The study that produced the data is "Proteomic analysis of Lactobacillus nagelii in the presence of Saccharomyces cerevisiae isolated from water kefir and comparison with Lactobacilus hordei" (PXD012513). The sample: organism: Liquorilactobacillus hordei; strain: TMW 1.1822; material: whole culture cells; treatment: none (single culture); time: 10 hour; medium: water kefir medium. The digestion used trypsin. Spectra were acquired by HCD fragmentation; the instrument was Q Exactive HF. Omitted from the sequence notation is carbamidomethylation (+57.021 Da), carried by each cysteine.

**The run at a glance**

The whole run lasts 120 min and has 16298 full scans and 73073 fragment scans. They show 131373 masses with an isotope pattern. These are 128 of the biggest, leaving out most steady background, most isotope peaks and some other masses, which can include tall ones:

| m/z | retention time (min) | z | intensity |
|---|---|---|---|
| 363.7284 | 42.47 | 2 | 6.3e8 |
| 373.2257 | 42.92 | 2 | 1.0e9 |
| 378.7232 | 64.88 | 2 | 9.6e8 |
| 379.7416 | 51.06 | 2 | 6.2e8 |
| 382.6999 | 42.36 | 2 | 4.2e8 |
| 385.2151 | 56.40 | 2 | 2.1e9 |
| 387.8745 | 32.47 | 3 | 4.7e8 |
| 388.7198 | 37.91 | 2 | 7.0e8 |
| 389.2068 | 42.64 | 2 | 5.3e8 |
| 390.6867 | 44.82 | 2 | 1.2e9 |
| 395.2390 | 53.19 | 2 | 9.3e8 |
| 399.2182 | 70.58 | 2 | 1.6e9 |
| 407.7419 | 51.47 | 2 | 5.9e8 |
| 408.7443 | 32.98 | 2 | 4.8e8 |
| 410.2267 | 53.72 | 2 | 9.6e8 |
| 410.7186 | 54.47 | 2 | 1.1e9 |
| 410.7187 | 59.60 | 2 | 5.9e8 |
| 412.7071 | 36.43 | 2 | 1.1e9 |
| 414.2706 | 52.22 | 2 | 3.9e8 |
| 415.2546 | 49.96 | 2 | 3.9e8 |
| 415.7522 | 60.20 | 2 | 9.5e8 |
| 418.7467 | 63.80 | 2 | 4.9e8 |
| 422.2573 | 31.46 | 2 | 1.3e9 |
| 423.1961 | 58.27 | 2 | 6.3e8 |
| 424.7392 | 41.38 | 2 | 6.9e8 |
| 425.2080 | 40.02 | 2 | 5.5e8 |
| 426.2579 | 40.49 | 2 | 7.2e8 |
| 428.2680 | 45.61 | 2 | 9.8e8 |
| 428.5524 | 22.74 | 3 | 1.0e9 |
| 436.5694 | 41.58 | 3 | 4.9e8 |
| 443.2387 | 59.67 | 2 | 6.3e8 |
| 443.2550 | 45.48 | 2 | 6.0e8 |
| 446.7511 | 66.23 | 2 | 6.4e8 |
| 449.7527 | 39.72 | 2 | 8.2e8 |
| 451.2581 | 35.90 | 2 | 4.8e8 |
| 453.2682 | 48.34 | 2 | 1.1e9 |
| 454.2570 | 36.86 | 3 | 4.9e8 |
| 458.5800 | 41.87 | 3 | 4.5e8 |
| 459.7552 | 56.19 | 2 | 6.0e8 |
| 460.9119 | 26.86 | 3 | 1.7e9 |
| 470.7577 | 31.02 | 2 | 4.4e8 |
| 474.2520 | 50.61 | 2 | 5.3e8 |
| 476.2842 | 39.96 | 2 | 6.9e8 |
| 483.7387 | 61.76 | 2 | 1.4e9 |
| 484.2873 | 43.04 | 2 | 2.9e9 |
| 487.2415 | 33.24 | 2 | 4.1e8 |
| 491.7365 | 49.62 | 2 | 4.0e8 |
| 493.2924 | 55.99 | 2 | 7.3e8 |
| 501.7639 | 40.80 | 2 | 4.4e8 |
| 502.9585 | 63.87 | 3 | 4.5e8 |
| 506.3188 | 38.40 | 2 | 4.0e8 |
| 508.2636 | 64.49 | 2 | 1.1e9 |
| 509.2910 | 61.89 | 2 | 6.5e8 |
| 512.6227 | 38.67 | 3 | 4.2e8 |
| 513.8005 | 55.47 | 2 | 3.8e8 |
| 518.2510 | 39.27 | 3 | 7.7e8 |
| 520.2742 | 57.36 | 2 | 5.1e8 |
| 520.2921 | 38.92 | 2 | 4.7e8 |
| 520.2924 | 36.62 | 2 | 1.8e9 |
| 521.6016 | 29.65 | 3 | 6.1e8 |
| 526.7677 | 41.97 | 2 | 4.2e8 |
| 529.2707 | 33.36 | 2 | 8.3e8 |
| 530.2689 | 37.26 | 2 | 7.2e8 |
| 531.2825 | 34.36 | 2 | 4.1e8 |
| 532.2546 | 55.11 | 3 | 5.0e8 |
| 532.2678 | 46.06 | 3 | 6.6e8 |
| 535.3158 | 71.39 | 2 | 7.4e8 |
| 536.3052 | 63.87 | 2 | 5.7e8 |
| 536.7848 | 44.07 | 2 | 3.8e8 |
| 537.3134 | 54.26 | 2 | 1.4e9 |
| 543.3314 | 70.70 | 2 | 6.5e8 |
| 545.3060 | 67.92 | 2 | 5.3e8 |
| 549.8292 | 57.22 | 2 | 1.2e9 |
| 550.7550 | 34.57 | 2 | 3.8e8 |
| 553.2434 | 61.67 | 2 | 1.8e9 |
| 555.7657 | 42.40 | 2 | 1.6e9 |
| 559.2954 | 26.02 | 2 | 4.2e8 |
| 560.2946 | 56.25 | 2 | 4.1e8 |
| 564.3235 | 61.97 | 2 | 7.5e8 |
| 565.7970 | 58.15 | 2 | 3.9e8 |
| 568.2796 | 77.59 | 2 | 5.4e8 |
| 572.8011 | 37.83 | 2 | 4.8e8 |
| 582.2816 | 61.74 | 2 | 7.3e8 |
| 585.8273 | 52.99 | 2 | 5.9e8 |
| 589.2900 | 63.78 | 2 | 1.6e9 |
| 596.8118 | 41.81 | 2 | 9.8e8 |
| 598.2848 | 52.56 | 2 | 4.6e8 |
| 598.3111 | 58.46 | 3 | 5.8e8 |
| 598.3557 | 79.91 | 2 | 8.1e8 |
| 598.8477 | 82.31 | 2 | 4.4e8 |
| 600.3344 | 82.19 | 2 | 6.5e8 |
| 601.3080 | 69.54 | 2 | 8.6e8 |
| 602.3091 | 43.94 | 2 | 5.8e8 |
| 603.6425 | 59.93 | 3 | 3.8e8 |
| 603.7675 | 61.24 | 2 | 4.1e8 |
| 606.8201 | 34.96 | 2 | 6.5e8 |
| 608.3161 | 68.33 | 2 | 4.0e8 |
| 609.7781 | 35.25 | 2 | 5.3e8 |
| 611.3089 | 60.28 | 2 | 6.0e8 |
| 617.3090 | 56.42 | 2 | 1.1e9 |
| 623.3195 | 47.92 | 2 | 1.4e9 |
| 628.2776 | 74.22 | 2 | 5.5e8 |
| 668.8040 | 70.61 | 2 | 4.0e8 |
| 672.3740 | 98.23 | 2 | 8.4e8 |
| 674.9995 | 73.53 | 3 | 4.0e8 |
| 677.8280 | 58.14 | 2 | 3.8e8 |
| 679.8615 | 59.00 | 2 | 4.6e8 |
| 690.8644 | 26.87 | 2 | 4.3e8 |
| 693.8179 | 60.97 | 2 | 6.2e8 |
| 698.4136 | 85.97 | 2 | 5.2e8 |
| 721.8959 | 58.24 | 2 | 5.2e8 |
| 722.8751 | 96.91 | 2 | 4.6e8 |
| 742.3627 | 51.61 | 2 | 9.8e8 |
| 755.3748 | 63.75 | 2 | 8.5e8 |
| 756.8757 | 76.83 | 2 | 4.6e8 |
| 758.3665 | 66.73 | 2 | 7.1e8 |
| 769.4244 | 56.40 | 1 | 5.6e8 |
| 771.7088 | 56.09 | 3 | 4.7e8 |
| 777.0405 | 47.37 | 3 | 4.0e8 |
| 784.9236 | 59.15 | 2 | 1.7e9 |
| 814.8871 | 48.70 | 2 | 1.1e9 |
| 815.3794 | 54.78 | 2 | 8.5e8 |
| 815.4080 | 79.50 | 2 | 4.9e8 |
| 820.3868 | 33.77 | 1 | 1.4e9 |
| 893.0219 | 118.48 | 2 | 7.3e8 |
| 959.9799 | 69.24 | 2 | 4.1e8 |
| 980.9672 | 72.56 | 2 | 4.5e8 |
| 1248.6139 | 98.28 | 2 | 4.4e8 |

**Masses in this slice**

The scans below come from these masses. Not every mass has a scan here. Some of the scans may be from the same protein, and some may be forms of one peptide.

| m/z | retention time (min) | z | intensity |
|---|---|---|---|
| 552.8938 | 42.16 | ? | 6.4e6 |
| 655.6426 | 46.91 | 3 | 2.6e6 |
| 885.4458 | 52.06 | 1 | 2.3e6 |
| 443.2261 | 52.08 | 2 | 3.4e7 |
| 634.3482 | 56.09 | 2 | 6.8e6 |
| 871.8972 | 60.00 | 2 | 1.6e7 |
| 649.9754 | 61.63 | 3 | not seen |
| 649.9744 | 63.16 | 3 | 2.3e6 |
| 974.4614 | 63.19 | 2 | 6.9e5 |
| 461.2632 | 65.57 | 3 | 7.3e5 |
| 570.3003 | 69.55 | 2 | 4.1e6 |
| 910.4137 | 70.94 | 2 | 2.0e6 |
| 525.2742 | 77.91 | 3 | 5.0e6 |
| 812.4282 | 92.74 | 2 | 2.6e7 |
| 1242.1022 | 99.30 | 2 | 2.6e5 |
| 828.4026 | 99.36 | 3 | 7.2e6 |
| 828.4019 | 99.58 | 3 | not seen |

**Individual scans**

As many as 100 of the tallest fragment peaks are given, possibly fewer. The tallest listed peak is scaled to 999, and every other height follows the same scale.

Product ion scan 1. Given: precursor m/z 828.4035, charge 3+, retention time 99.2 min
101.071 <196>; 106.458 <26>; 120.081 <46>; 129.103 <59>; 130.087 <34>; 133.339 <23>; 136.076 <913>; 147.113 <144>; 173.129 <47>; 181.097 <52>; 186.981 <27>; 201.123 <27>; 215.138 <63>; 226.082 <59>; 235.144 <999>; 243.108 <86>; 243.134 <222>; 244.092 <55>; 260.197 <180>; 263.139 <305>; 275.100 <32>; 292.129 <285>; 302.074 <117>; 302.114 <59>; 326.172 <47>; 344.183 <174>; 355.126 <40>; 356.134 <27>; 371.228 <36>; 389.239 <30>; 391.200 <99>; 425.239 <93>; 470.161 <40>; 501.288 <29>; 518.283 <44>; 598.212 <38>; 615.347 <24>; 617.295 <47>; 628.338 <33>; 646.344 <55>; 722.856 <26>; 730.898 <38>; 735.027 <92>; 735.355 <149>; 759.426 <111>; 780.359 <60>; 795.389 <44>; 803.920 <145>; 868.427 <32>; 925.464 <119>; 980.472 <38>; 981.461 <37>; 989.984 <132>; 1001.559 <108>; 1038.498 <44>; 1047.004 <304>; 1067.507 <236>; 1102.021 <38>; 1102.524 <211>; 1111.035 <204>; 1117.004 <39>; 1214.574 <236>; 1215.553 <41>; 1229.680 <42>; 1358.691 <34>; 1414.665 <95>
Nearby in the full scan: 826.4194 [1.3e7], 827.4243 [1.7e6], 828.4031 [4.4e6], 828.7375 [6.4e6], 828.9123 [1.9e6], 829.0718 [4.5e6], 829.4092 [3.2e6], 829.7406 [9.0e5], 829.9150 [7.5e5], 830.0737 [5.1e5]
Proposed sequence: VYQNENEFTEDINKIQEEIK
How sure: 0.99
Protein: Oligopeptidase F (BSQ49_03275, A0A3Q8C8Z4, Liquorilactobacillus hordei)
Marked peaks: 147.113 (y_1+); 260.197 (y_2+); 389.239 (y_3+); 518.283 (y_4+); 646.344 (y_5+); 759.426 (y_6+); 1001.559 (y_8+); 501.288 (y_8++); 1229.680 (y_10+); 615.347 (y_10++); 803.920 (y_13++); 925.464 (y_15++); 989.984 (y_16++); 1047.004 (y_17++); 1111.035 (y_18++); 263.139 (b_2+); 391.200 (b_3+); 129.103 (y_1-H2O+); 130.087 (y_1-NH3+); 371.228 (y_3-H2O+); 628.338 (y_5-H2O+); 981.461 (y_16-NH3++); 1038.498 (y_17-NH3++); 1102.021 (y_18-H2O++); 1102.524 (y_18-NH3++); 235.144 (a_2+); 226.082 (NE-H2O internal); 243.108 (QN internal); 244.092 (NE internal); 292.129 (YQ internal); 101.071 (immonium Q); 120.081 (immonium F); 136.076 (immonium Y)
Probable second peptide in the scan: IETVFSSLYSGYYK [z=2] - 243.134 (b_2+); 344.183 (b_3+); 617.295 (y_5+); 780.359 (y_6+); 980.472 (y_8+); 1067.507 (y_9+); 1214.574 (y_10+)

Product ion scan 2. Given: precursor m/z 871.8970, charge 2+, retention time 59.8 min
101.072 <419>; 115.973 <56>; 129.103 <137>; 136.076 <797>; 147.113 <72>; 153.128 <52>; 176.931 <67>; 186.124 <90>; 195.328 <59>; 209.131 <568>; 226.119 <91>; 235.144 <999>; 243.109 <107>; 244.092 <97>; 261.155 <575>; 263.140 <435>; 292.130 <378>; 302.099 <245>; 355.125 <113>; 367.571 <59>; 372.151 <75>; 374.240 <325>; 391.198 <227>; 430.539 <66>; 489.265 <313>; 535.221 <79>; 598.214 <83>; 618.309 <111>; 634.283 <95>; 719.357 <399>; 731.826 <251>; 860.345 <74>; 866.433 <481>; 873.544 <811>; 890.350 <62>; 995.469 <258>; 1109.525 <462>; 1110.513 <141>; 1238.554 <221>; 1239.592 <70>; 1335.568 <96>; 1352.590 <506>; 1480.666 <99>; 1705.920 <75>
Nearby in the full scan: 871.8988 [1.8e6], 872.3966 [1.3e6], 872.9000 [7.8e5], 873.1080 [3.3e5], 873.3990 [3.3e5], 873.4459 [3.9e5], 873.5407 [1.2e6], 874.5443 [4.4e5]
Against scan 1, this peptide measures about 740.41 Da lighter. Shared peaks include that scan's b_2+, b_3+ and y_1+. Shifted by that mass: that scan's y_8+ to 261.155 (y_2+ here), y_10+ to 489.265 (y_4+ here).
Proposed sequence: VYQNENEFTEDINK
How sure: 0.99
Protein: Oligopeptidase F (BSQ49_03275, A0A3Q8C8Z4, Liquorilactobacillus hordei)
Marked peaks: 147.113 (y_1+); 261.155 (y_2+); 374.240 (y_3+); 489.265 (y_4+); 618.309 (y_5+); 719.357 (y_6+); 866.433 (y_7+); 995.469 (y_8+); 1238.554 (y_10+); 1352.590 (y_11+); 1480.666 (y_12+); 263.140 (b_2+); 391.198 (b_3+); 634.283 (b_5+); 129.103 (y_1-H2O+); 1335.568 (y_11-NH3+); 731.826 (y_12-H2O++); 860.345 (b_7-NH3+); 235.144 (a_2+); 243.109 (QN internal); 244.092 (NE internal); 292.130 (YQ internal); 372.151 (QNE internal); 101.072 (immonium Q); 136.076 (immonium Y)

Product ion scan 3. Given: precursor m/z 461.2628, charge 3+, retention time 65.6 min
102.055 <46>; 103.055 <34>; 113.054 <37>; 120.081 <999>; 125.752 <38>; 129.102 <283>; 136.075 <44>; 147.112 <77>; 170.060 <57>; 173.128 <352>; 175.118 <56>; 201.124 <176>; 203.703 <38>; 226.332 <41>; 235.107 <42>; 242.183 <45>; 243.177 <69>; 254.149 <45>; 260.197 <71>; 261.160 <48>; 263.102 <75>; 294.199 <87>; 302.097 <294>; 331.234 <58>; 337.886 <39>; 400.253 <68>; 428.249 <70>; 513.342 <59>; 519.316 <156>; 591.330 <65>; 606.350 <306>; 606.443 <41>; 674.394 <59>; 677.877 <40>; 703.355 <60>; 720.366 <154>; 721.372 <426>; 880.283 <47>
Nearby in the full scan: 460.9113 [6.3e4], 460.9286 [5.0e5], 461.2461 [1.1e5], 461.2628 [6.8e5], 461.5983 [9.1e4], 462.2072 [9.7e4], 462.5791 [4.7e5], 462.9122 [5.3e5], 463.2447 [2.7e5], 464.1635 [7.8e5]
Proposed sequence: LKGTLFDSSTALK selected as M+1
How sure: 0.99
Protein: Oligopeptidase F (BSQ49_03275, A0A3Q8C8Z4, Liquorilactobacillus hordei)
Marked peaks: 147.112 (y_1+); 260.197 (y_2+); 331.234 (y_3+); 519.316 (y_5+); 606.350 (y_6+); 721.372 (y_7+); 242.183 (b_2+); 400.253 (b_4+); 513.342 (b_5+); 129.102 (y_1-H2O+); 703.355 (y_7-H2O+); 235.107 (FD-CO internal); 261.160 (LF internal); 263.102 (FD internal); 120.081 (immonium F)

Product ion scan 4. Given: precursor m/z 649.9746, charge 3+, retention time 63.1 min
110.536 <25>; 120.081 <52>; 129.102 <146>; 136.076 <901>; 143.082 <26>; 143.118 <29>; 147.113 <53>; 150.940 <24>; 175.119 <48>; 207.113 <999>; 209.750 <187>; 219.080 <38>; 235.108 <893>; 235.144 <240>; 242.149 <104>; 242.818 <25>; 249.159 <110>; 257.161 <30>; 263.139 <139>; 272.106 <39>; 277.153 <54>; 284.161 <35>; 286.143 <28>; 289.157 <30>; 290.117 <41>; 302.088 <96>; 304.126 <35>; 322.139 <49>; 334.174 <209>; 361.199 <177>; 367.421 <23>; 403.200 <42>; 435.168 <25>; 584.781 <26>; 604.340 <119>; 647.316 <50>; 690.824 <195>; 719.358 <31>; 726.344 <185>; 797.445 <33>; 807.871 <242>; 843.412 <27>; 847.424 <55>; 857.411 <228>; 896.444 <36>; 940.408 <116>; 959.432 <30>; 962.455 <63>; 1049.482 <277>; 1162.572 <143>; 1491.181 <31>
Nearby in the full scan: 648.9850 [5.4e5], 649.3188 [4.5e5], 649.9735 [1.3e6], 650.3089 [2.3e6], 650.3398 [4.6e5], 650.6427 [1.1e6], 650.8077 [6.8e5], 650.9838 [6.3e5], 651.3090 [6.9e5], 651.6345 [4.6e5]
Proposed sequence: AYVYASMLSDQDTNNKK
How sure: 0.99
Protein: Oligopeptidase F (BSQ49_03275, A0A3Q8C8Z4, Liquorilactobacillus hordei)
Marked peaks: 147.113 (y_1+); 604.340 (y_5+); 719.358 (y_6+); 847.424 (y_7+); 962.455 (y_8+); 1049.482 (y_9+); 1162.572 (y_10+); 647.316 (y_11++); 690.824 (y_12++); 726.344 (y_13++); 807.871 (y_14++); 857.411 (y_15++); 235.108 (b_2+); 334.174 (b_3+); 129.102 (y_1-H2O+); 207.113 (a_2+); 219.080 (SM internal); 235.144 (YV-CO internal); 263.139 (YV internal); 272.106 (ASM-H2O internal); 290.117 (ASM internal); 304.126 (YAS-H2O internal); 322.139 (YAS internal); 403.200 (ASML internal); 136.076 (immonium Y)

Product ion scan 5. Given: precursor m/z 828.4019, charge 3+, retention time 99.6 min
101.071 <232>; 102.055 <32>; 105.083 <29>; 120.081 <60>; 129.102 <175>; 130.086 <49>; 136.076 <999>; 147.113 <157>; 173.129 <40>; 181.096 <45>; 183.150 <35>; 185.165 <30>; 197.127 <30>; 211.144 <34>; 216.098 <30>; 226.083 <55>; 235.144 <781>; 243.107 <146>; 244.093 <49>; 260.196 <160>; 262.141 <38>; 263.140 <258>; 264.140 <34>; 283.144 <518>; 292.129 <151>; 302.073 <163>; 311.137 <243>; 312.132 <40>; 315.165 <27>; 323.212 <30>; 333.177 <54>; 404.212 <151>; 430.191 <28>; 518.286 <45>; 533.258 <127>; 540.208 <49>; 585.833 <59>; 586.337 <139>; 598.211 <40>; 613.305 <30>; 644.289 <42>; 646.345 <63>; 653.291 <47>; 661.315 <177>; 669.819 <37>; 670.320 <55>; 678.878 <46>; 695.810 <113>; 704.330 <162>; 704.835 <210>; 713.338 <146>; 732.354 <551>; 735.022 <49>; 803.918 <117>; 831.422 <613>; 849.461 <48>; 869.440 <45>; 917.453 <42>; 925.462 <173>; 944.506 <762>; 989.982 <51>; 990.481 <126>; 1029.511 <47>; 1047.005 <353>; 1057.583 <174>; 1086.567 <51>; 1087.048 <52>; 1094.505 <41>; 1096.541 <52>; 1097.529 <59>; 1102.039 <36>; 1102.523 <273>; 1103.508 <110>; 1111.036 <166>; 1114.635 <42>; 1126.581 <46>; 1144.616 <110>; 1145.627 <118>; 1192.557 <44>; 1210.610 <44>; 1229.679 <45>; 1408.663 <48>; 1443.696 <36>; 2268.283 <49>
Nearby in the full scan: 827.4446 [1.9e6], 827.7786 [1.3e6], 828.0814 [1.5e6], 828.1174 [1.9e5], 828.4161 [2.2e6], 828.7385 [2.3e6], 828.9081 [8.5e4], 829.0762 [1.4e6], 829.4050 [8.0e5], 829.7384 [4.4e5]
The same precursor as scan 1 and at about the same time. Shared peaks include scan 1's y_4+, y_5+, y_10+, y_13++, y_15++, y_16++, y_17++ and y_18++.
Proposed sequence: VYQNENEFTEDINKIQEEIK
How sure: 0.99
Protein: Oligopeptidase F (BSQ49_03275, A0A3Q8C8Z4, Liquorilactobacillus hordei)
Marked peaks: 147.113 (y_1+); 260.196 (y_2+); 518.286 (y_4+); 646.345 (y_5+); 1114.635 (y_9+); 1229.679 (y_10+); 803.918 (y_13++); 925.462 (y_15++); 989.982 (y_16++); 1047.005 (y_17++); 1111.036 (y_18++); 1192.557 (y_19++); 263.140 (b_2+); 129.102 (y_1-H2O+); 130.086 (y_1-NH3+); 315.165 (y_5-NH3++); 1102.039 (y_18-H2O++); 1102.523 (y_18-NH3++); 1103.508 (b_18-H2O++); 235.144 (a_2+); 101.071 (immonium Q); 102.055 (immonium E); 120.081 (immonium F); 136.076 (immonium Y)
Probable second peptide in the scan: YFNDLKDSLNQSIIVAQEAADK [z=3] - 262.141 (y_2+); 311.137 (b_2+); 333.177 (y_3+); 404.212 (y_4+); 533.258 (y_5+); 540.208 (b_4+); 653.291 (b_5+); 661.315 (y_6+); 732.354 (y_7+); 831.422 (y_8+); 944.506 (y_9+); 1057.583 (y_10+); 1144.616 (y_11+)

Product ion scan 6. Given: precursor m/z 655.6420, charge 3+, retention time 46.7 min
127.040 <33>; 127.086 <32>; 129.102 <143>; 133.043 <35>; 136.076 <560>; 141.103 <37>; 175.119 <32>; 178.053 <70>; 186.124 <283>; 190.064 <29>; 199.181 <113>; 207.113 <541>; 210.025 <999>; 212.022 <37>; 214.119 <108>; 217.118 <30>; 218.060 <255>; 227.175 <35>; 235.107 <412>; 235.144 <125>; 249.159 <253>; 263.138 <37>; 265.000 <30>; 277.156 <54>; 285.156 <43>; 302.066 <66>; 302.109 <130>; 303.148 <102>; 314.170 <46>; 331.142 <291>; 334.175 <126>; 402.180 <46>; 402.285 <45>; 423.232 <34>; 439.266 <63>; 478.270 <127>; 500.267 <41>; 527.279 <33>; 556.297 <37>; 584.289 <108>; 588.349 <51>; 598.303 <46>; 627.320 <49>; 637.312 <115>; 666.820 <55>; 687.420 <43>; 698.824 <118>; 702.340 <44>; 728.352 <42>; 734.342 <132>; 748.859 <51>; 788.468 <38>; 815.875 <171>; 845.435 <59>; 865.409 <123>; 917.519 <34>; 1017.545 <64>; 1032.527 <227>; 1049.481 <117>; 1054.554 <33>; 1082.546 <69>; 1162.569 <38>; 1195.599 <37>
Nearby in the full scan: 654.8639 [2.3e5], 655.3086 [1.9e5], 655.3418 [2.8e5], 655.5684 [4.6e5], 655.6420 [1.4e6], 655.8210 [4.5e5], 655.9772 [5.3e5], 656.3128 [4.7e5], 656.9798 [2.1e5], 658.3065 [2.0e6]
Proposed sequence: AYVYASM[+15.9949]LSDQDTNNKK selected as M+1
How sure: 0.90
Protein: Oligopeptidase F (BSQ49_03275, A0A3Q8C8Z4, Liquorilactobacillus hordei)
Marked peaks: 1049.481 (y_9+); 1162.569 (y_10+); 698.824 (y_12++); 734.342 (y_13++); 815.875 (y_14++); 865.409 (y_15++); 235.107 (b_2+); 334.175 (b_3+); 129.102 (y_1-H2O+); 702.340 (y_6-NH3+); 666.820 (y_12-CH4SO++); 207.113 (a_2+); 136.076 (immonium Y)

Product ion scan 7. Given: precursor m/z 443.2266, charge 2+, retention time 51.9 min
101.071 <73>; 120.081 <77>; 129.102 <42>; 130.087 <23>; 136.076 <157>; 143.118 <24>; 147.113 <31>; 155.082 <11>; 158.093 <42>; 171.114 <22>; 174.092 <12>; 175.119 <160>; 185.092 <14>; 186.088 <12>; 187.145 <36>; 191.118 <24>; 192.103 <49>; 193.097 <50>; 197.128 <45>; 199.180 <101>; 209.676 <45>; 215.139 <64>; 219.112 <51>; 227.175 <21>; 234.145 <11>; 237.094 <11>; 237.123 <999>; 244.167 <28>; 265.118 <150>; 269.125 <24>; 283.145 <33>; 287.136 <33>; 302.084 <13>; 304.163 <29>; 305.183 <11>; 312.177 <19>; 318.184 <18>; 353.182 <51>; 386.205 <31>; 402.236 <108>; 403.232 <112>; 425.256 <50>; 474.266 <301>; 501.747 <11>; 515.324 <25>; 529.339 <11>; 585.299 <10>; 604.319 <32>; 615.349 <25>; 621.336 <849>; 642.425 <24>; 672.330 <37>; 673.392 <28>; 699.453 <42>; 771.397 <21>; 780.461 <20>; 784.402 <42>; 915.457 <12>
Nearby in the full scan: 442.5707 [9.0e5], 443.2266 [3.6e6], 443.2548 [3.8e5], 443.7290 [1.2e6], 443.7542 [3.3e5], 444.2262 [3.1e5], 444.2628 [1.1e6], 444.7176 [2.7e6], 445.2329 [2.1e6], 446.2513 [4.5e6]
Proposed sequence: TYFAVER
How sure: 0.99
Protein: Oligopeptidase F (BSQ49_03275, A0A3Q8C8Z4, Liquorilactobacillus hordei)
Marked peaks: 175.119 (y_1+); 304.163 (y_2+); 403.232 (y_3+); 474.266 (y_4+); 621.336 (y_5+); 784.402 (y_6+); 265.118 (b_2+); 158.093 (y_1-NH3+); 287.136 (y_2-NH3+); 386.205 (y_3-NH3+); 604.319 (y_5-NH3+); 237.123 (a_2+); 143.118 (AV-CO internal); 171.114 (AV internal); 191.118 (FA-CO internal); 219.112 (FA internal); 318.184 (FAV internal); 120.081 (immonium F); 136.076 (immonium Y)

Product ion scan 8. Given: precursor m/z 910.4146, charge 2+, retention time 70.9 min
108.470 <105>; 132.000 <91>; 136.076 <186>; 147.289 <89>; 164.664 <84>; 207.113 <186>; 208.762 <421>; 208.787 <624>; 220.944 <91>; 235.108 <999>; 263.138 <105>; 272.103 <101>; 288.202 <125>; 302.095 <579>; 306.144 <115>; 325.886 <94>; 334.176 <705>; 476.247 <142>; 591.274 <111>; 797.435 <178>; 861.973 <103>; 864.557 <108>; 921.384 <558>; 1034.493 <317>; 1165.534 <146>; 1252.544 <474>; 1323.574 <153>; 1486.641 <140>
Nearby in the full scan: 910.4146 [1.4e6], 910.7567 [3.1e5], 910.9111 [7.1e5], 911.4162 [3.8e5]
Relative to scan 4, this peptide measures about 128.09 Da lighter. Recurring here: that scan's b_2+ and b_3+. Shifted by that mass: scan 4's y_5+ to 476.247 (y_4+ here), y_6+ to 591.274 (y_5+ here), y_9+ to 921.384 (y_8+ here), y_10+ to 1034.493 (y_9+ here).
Proposed sequence: AYVYASMLSDQDTNNK
How sure: 0.99
Protein: Oligopeptidase F (BSQ49_03275, A0A3Q8C8Z4, Liquorilactobacillus hordei)
Marked peaks: 476.247 (y_4+); 591.274 (y_5+); 921.384 (y_8+); 1034.493 (y_9+); 1165.534 (y_10+); 1252.544 (y_11+); 1323.574 (y_12+); 1486.641 (y_13+); 235.108 (b_2+); 334.176 (b_3+); 207.113 (a_2+); 263.138 (YV internal); 136.076 (immonium Y)

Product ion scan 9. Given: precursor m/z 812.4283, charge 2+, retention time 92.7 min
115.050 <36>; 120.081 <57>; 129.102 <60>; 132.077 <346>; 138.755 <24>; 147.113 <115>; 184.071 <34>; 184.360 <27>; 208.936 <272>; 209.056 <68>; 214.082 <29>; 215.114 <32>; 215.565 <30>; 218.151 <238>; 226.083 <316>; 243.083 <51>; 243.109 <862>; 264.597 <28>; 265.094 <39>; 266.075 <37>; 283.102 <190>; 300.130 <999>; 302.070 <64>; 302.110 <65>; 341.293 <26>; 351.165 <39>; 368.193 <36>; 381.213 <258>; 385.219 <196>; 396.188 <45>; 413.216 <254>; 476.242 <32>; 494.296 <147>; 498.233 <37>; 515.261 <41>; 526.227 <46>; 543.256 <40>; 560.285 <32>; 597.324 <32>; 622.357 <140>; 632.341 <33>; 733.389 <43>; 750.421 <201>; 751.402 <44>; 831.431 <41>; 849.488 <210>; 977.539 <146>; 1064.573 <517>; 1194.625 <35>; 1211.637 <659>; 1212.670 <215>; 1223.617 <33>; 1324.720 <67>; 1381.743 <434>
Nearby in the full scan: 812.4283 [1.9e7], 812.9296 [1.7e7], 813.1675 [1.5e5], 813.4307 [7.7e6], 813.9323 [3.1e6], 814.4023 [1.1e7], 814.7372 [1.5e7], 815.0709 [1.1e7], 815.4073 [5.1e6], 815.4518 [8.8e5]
Proposed sequence: NQGLFSQVQQLYAK
How sure: 0.99
Protein: Oligopeptidase F (BSQ49_03275, A0A3Q8C8Z4, Liquorilactobacillus hordei)
Marked peaks: 147.113 (y_1+); 218.151 (y_2+); 381.213 (y_3+); 494.296 (y_4+); 622.357 (y_5+); 750.421 (y_6+); 849.488 (y_7+); 977.539 (y_8+); 1064.573 (y_9+); 1211.637 (y_10+); 1324.720 (y_11+); 1381.743 (y_12+); 243.109 (b_2+); 300.130 (b_3+); 413.216 (b_4+); 560.285 (b_5+); 129.102 (y_1-H2O+); 733.389 (y_6-NH3+); 1194.625 (y_10-NH3+); 597.324 (y_10-H2O++); 226.083 (b_2-NH3+); 283.102 (b_3-NH3+); 396.188 (b_4-NH3+); 543.256 (b_5-NH3+); 215.114 (a_2+); 385.219 (a_4+); 120.081 (immonium F)

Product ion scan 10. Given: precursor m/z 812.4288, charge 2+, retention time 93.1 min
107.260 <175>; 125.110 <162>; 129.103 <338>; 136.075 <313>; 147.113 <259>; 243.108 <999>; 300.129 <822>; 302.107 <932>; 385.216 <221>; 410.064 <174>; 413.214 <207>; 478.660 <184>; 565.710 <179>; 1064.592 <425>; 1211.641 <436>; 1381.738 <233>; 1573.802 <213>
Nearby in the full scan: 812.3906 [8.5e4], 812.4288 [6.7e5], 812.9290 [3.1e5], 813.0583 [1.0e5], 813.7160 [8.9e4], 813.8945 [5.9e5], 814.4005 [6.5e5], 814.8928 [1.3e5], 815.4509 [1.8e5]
Same precursor as scan 9 and at about the same time. The peaks in common include that scan's b_2+, b_3+, b_4+, y_1+, y_10+ and y_12+.
Proposed sequence: NQGLFSQVQQLYAK
How sure: 0.90
Protein: Oligopeptidase F (BSQ49_03275, A0A3Q8C8Z4, Liquorilactobacillus hordei)
Marked peaks: 147.113 (y_1+); 1211.641 (y_10+); 1381.738 (y_12+); 243.108 (b_2+); 300.129 (b_3+); 413.214 (b_4+); 129.103 (y_1-H2O+); 385.216 (a_4+); 136.075 (immonium Y)

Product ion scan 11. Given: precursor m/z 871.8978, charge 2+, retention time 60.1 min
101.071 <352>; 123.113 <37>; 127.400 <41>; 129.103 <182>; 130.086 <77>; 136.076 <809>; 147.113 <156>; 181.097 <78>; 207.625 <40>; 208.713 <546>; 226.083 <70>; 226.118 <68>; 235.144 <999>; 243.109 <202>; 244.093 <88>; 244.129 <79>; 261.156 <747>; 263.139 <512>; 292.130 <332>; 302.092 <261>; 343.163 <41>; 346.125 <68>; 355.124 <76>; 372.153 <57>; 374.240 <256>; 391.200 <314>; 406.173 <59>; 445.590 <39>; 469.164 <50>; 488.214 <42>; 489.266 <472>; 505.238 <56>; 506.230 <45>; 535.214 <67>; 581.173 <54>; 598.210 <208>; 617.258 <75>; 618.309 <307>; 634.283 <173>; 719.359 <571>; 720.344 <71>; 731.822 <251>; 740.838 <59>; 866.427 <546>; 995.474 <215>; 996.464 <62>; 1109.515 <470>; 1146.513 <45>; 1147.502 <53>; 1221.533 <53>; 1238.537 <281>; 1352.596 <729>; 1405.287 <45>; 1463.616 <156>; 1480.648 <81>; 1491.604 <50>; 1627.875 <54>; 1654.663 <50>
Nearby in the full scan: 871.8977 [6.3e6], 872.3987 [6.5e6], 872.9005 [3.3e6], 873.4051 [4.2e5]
The same precursor as scan 2 and at about the same time. Recurring here: that scan's y_3+, y_4+, y_5+, y_6+, y_7+, y_8+, y_11+ and y_12+.
Proposed sequence: VYQNENEFTEDINK
How sure: 0.99
Protein: Oligopeptidase F (BSQ49_03275, A0A3Q8C8Z4, Liquorilactobacillus hordei)
Marked peaks: 147.113 (y_1+); 261.156 (y_2+); 374.240 (y_3+); 489.266 (y_4+); 618.309 (y_5+); 719.359 (y_6+); 866.427 (y_7+); 995.474 (y_8+); 1109.515 (y_9+); 1352.596 (y_11+); 1480.648 (y_12+); 740.838 (y_12++); 263.139 (b_2+); 391.200 (b_3+); 505.238 (b_4+); 634.283 (b_5+); 129.103 (y_1-H2O+); 130.086 (y_1-NH3+); 244.129 (y_2-NH3+); 1221.533 (y_10-NH3+); 1463.616 (y_12-NH3+); 731.822 (y_12-H2O++); 488.214 (b_4-NH3+); 617.258 (b_5-NH3+); 235.144 (a_2+); 226.083 (NE-H2O internal); 243.109 (QN internal); 244.093 (NE internal); 292.130 (YQ internal); 343.163 (DIN internal); 346.125 (TED internal); 372.153 (QNE internal); 406.173 (YQN internal); 535.214 (YQNE internal); 101.071 (immonium Q); 136.076 (immonium Y)

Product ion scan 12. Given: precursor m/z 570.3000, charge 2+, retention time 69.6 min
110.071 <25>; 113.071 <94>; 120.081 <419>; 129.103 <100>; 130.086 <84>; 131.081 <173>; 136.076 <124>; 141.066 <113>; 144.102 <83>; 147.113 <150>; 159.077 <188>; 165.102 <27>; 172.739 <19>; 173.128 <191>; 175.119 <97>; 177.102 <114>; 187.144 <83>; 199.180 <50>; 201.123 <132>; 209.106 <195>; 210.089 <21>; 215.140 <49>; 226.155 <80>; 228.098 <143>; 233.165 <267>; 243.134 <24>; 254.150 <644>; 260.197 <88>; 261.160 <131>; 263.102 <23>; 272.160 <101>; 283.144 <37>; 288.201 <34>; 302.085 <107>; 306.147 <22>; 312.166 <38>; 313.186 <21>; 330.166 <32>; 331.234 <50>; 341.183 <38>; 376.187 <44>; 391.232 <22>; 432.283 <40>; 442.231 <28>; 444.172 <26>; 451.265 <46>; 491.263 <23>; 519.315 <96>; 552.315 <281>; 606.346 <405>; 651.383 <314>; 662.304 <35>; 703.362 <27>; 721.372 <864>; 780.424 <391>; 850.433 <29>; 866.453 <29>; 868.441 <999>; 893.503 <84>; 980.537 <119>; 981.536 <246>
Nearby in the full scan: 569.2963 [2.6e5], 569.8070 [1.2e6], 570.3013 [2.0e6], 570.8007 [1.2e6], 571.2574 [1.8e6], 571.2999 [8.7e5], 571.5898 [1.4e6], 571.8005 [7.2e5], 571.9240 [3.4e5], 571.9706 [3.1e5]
Proposed sequence: GTLFDSSTALK
How sure: 0.99
Protein: Oligopeptidase F (BSQ49_03275, A0A3Q8C8Z4, Liquorilactobacillus hordei)
Marked peaks: 147.113 (y_1+); 260.197 (y_2+); 331.234 (y_3+); 432.283 (y_4+); 519.315 (y_5+); 606.346 (y_6+); 721.372 (y_7+); 868.441 (y_8+); 981.536 (y_9+); 491.263 (y_9++); 159.077 (b_2+); 272.160 (b_3+); 129.103 (y_1-H2O+); 130.086 (y_1-NH3+); 703.362 (y_7-H2O+); 850.433 (y_8-H2O+); 141.066 (b_2-H2O+); 254.150 (b_3-H2O+); 131.081 (a_2+); 187.144 (TL-CO internal); 215.140 (TL internal); 233.165 (LF-CO internal); 261.160 (LF internal); 263.102 (FD internal); 376.187 (LFD internal); 120.081 (immonium F)

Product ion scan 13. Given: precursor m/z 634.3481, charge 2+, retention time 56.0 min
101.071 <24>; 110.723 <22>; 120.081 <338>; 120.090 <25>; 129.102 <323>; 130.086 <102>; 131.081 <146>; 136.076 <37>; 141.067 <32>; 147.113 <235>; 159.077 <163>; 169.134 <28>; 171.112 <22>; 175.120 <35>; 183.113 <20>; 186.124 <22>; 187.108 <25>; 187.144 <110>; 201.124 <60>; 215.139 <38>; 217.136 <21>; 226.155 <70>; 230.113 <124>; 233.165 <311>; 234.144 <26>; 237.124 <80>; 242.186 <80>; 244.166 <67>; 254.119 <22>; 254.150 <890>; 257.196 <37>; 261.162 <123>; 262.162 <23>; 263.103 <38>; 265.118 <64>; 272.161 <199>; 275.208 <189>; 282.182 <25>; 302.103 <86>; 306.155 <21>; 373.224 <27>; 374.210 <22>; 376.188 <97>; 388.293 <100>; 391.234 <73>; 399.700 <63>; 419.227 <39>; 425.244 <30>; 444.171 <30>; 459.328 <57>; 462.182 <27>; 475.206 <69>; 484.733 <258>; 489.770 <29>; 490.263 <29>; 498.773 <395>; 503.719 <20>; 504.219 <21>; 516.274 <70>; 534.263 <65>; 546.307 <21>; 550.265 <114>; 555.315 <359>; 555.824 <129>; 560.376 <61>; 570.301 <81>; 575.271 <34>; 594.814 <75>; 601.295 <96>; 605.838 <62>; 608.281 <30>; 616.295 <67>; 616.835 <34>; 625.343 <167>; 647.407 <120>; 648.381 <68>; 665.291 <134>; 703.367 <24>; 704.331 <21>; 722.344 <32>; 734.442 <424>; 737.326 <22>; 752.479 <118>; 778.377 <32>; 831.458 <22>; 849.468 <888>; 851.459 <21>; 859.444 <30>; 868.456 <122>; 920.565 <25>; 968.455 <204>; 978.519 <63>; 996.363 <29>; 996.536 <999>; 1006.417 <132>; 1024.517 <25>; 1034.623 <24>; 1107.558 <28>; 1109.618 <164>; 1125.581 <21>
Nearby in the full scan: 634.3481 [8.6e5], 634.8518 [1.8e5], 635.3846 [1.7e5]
Compared with scan 12, this peptide measures about 128.10 Da heavier. Shared peaks include that scan's b_2+, b_3+ and y_1+. Moved by the same mass: scan 12's y_2+ to 388.293 (y_3+ here), y_3+ to 459.328 (y_4+ here), y_4+ to 560.376 (y_5+ here), y_5+ to 647.407 (y_6+ here), y_6+ to 734.442 (y_7+ here).
Proposed sequence: GTLFDSSTALKK
How sure: 0.99
Protein: Oligopeptidase F (BSQ49_03275, A0A3Q8C8Z4, Liquorilactobacillus hordei)
Marked peaks: 147.113 (y_1+); 275.208 (y_2+); 388.293 (y_3+); 459.328 (y_4+); 560.376 (y_5+); 647.407 (y_6+); 734.442 (y_7+); 849.468 (y_8+); 996.536 (y_9+); 498.773 (y_9++); 1109.618 (y_10+); 555.315 (y_10++); 605.838 (y_11++); 159.077 (b_2+); 272.161 (b_3+); 419.227 (b_4+); 534.263 (b_5+); 129.102 (y_1-H2O+); 130.086 (y_1-NH3+); 257.196 (y_2-H2O+); 831.458 (y_8-H2O+); 978.519 (y_9-H2O+); 489.770 (y_9-H2O++); 490.263 (y_9-NH3++); 546.307 (y_10-H2O++); 141.067 (b_2-H2O+); 254.150 (b_3-H2O+); 131.081 (a_2+); 244.166 (a_3+); 391.234 (a_4+); 625.343 (p-H2O++); 187.144 (TL-CO internal); 215.139 (TL internal); 233.165 (LF-CO internal); 242.186 (LK internal); 261.162 (LF internal); 263.103 (FD internal); 376.188 (LFD internal); 120.081 (immonium F)

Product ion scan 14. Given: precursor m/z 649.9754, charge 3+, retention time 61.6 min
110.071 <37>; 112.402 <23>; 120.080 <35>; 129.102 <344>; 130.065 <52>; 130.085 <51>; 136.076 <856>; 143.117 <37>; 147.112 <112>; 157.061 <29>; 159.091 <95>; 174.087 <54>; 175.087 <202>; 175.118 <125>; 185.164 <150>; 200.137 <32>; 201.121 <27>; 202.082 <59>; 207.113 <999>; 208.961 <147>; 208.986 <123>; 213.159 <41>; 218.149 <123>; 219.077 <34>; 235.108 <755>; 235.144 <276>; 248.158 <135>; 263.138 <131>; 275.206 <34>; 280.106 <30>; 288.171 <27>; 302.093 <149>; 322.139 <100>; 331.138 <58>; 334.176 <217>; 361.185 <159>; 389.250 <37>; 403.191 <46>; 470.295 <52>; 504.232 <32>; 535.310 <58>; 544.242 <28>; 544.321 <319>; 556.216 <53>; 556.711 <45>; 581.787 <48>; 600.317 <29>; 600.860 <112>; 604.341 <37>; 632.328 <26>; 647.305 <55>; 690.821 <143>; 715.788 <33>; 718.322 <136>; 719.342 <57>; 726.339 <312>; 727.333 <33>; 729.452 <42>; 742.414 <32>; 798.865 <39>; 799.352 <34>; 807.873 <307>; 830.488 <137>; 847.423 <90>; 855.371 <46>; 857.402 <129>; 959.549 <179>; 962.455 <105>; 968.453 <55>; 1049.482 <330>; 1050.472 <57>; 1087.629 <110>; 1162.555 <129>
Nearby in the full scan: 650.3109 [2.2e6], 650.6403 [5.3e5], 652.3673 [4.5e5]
Same precursor as scan 4. Recurring here: that scan's y_8+, y_9+, y_10+, y_11++, y_12++, y_13++, y_14++ and y_15++.
Proposed sequence: AYVYASMLSDQDTNNKK
How sure: 0.99
Protein: Oligopeptidase F (BSQ49_03275, A0A3Q8C8Z4, Liquorilactobacillus hordei)
Marked peaks: 147.112 (y_1+); 275.206 (y_2+); 389.250 (y_3+); 604.341 (y_5+); 847.423 (y_7+); 962.455 (y_8+); 1049.482 (y_9+); 1162.555 (y_10+); 581.787 (y_10++); 647.305 (y_11++); 690.821 (y_12++); 726.339 (y_13++); 807.873 (y_14++); 857.402 (y_15++); 235.108 (b_2+); 334.176 (b_3+); 129.102 (y_1-H2O+); 130.085 (y_1-NH3+); 798.865 (y_14-H2O++); 799.352 (y_14-NH3++); 968.453 (b_9-H2O+); 207.113 (a_2+); 201.121 (LS internal); 219.077 (SM internal); 235.144 (YV-CO internal); 263.138 (YV internal); 322.139 (YAS internal); 136.076 (immonium Y)

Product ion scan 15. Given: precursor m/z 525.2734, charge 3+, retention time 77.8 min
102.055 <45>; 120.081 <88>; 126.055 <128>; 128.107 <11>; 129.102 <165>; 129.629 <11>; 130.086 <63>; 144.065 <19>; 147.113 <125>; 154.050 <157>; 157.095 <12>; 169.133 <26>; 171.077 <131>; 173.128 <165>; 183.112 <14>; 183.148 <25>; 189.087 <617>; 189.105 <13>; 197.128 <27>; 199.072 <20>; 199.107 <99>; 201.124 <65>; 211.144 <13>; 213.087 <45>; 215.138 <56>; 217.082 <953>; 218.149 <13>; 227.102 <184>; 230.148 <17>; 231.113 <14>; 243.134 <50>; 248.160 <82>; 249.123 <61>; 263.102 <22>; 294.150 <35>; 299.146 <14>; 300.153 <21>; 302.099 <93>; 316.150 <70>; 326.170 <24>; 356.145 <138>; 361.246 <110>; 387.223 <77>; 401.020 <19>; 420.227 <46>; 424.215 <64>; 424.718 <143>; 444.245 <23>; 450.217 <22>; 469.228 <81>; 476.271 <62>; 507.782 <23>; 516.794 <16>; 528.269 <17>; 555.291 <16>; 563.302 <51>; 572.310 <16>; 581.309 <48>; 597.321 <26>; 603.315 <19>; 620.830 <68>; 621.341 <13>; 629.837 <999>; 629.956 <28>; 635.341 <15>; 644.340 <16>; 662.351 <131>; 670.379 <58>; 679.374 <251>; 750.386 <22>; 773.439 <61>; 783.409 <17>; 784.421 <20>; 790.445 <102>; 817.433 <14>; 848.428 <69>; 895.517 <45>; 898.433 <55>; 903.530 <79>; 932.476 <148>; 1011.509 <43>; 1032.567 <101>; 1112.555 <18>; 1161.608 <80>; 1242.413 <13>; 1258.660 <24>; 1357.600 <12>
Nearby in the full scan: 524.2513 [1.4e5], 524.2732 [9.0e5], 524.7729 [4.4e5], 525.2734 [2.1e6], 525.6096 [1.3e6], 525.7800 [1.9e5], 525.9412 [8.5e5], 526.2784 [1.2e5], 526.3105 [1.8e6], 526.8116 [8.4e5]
Proposed sequence: SEVPEELKWDLTK
How sure: 0.99
Protein: Oligopeptidase F (BSQ49_03275, A0A3Q8C8Z4, Liquorilactobacillus hordei)
Marked peaks: 147.113 (y_1+); 248.160 (y_2+); 361.246 (y_3+); 476.271 (y_4+); 662.351 (y_5+); 790.445 (y_6+); 903.530 (y_7+); 1032.567 (y_8+); 516.794 (y_8++); 1161.608 (y_9+); 581.309 (y_9++); 1258.660 (y_10+); 629.837 (y_10++); 420.227 (y_10+++); 679.374 (y_11++); 217.082 (b_2+); 316.150 (b_3+); 129.102 (y_1-H2O+); 130.086 (y_1-NH3+); 230.148 (y_2-H2O+); 644.340 (y_5-H2O+); 507.782 (y_8-H2O++); 572.310 (y_9-H2O++); 620.830 (y_10-H2O++); 199.072 (b_2-H2O+); 189.087 (a_2+); 169.133 (VP-CO internal); 197.128 (VP internal); 199.107 (PE-CO internal); 215.138 (LT internal); 227.102 (PE internal); 243.134 (EL internal); 326.170 (EVP internal); 356.145 (PEE internal); 469.228 (PEEL internal); 597.321 (PEELK internal); 102.055 (immonium E)

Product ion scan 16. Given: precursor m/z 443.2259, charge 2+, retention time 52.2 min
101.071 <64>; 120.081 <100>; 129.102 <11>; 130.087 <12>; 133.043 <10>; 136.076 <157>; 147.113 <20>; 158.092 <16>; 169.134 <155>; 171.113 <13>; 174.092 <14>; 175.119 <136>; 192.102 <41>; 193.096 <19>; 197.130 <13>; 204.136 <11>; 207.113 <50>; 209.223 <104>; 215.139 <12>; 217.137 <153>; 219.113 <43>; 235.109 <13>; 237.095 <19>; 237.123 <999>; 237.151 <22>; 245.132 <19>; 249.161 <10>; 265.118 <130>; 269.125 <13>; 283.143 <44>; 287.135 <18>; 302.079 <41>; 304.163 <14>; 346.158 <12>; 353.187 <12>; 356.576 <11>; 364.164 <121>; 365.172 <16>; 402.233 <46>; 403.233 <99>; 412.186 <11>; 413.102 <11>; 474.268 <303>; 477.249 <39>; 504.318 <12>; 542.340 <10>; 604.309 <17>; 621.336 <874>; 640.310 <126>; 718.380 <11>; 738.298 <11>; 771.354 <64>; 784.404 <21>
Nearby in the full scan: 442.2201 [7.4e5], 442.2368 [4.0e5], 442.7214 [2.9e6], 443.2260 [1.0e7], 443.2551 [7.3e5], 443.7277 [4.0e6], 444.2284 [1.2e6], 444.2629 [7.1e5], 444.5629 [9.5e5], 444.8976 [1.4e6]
The same precursor as scan 7 and at about the same time. Recurring here: that scan's b_2+, y_1+, y_2+, y_3+, y_4+, y_5+ and y_6+.
Proposed sequence: TYFAVER
How sure: 0.99
Protein: Oligopeptidase F (BSQ49_03275, A0A3Q8C8Z4, Liquorilactobacillus hordei)
Marked peaks: 175.119 (y_1+); 304.163 (y_2+); 403.233 (y_3+); 474.268 (y_4+); 621.336 (y_5+); 784.404 (y_6+); 265.118 (b_2+); 412.186 (b_3+); 158.092 (y_1-NH3+); 287.135 (y_2-NH3+); 604.309 (y_5-NH3+); 237.123 (a_2+); 171.113 (AV internal); 219.113 (FA internal); 120.081 (immonium F); 136.076 (immonium Y)

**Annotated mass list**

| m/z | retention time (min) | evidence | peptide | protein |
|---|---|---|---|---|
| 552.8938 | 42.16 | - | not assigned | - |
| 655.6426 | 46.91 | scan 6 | AYVYASM[+15.9949]LSDQDTNNKK selected as M+1 | Oligopeptidase F (A0A3Q8C8Z4) |
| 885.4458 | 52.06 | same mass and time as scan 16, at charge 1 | TYFAVER | Oligopeptidase F (A0A3Q8C8Z4) |
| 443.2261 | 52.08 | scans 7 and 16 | TYFAVER | Oligopeptidase F (A0A3Q8C8Z4) |
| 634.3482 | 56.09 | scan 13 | GTLFDSSTALKK | Oligopeptidase F (A0A3Q8C8Z4) |
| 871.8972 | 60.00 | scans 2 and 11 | VYQNENEFTEDINK | Oligopeptidase F (A0A3Q8C8Z4) |
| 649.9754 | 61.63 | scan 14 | AYVYASMLSDQDTNNKK | Oligopeptidase F (A0A3Q8C8Z4) |
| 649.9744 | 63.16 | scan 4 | AYVYASMLSDQDTNNKK | Oligopeptidase F (A0A3Q8C8Z4) |
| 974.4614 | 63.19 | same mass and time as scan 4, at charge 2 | AYVYASMLSDQDTNNKK | Oligopeptidase F (A0A3Q8C8Z4) |
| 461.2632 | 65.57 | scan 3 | LKGTLFDSSTALK selected as M+1 | Oligopeptidase F (A0A3Q8C8Z4) |
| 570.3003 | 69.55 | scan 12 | GTLFDSSTALK | Oligopeptidase F (A0A3Q8C8Z4) |
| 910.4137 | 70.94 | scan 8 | AYVYASMLSDQDTNNK | Oligopeptidase F (A0A3Q8C8Z4) |
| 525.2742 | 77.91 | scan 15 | SEVPEELKWDLTK | Oligopeptidase F (A0A3Q8C8Z4) |
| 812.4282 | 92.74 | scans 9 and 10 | NQGLFSQVQQLYAK | Oligopeptidase F (A0A3Q8C8Z4) |
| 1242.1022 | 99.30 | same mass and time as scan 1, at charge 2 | VYQNENEFTEDINKIQEEIK | Oligopeptidase F (A0A3Q8C8Z4) |
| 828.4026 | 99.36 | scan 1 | VYQNENEFTEDINKIQEEIK | Oligopeptidase F (A0A3Q8C8Z4) |
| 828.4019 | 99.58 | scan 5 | VYQNENEFTEDINKIQEEIK | Oligopeptidase F (A0A3Q8C8Z4) |

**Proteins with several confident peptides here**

- Scans 1, 2, 3, 4, 5, 6, 7, 8, 9, 10, 11, 12, 13, 14, 15 and 16: 10 peptides of Oligopeptidase F (BSQ49_03275, A0A3Q8C8Z4, Liquorilactobacillus hordei). These scans cover residues 12-44, 49-62, 66-72 and 77-107 of its 603 residues.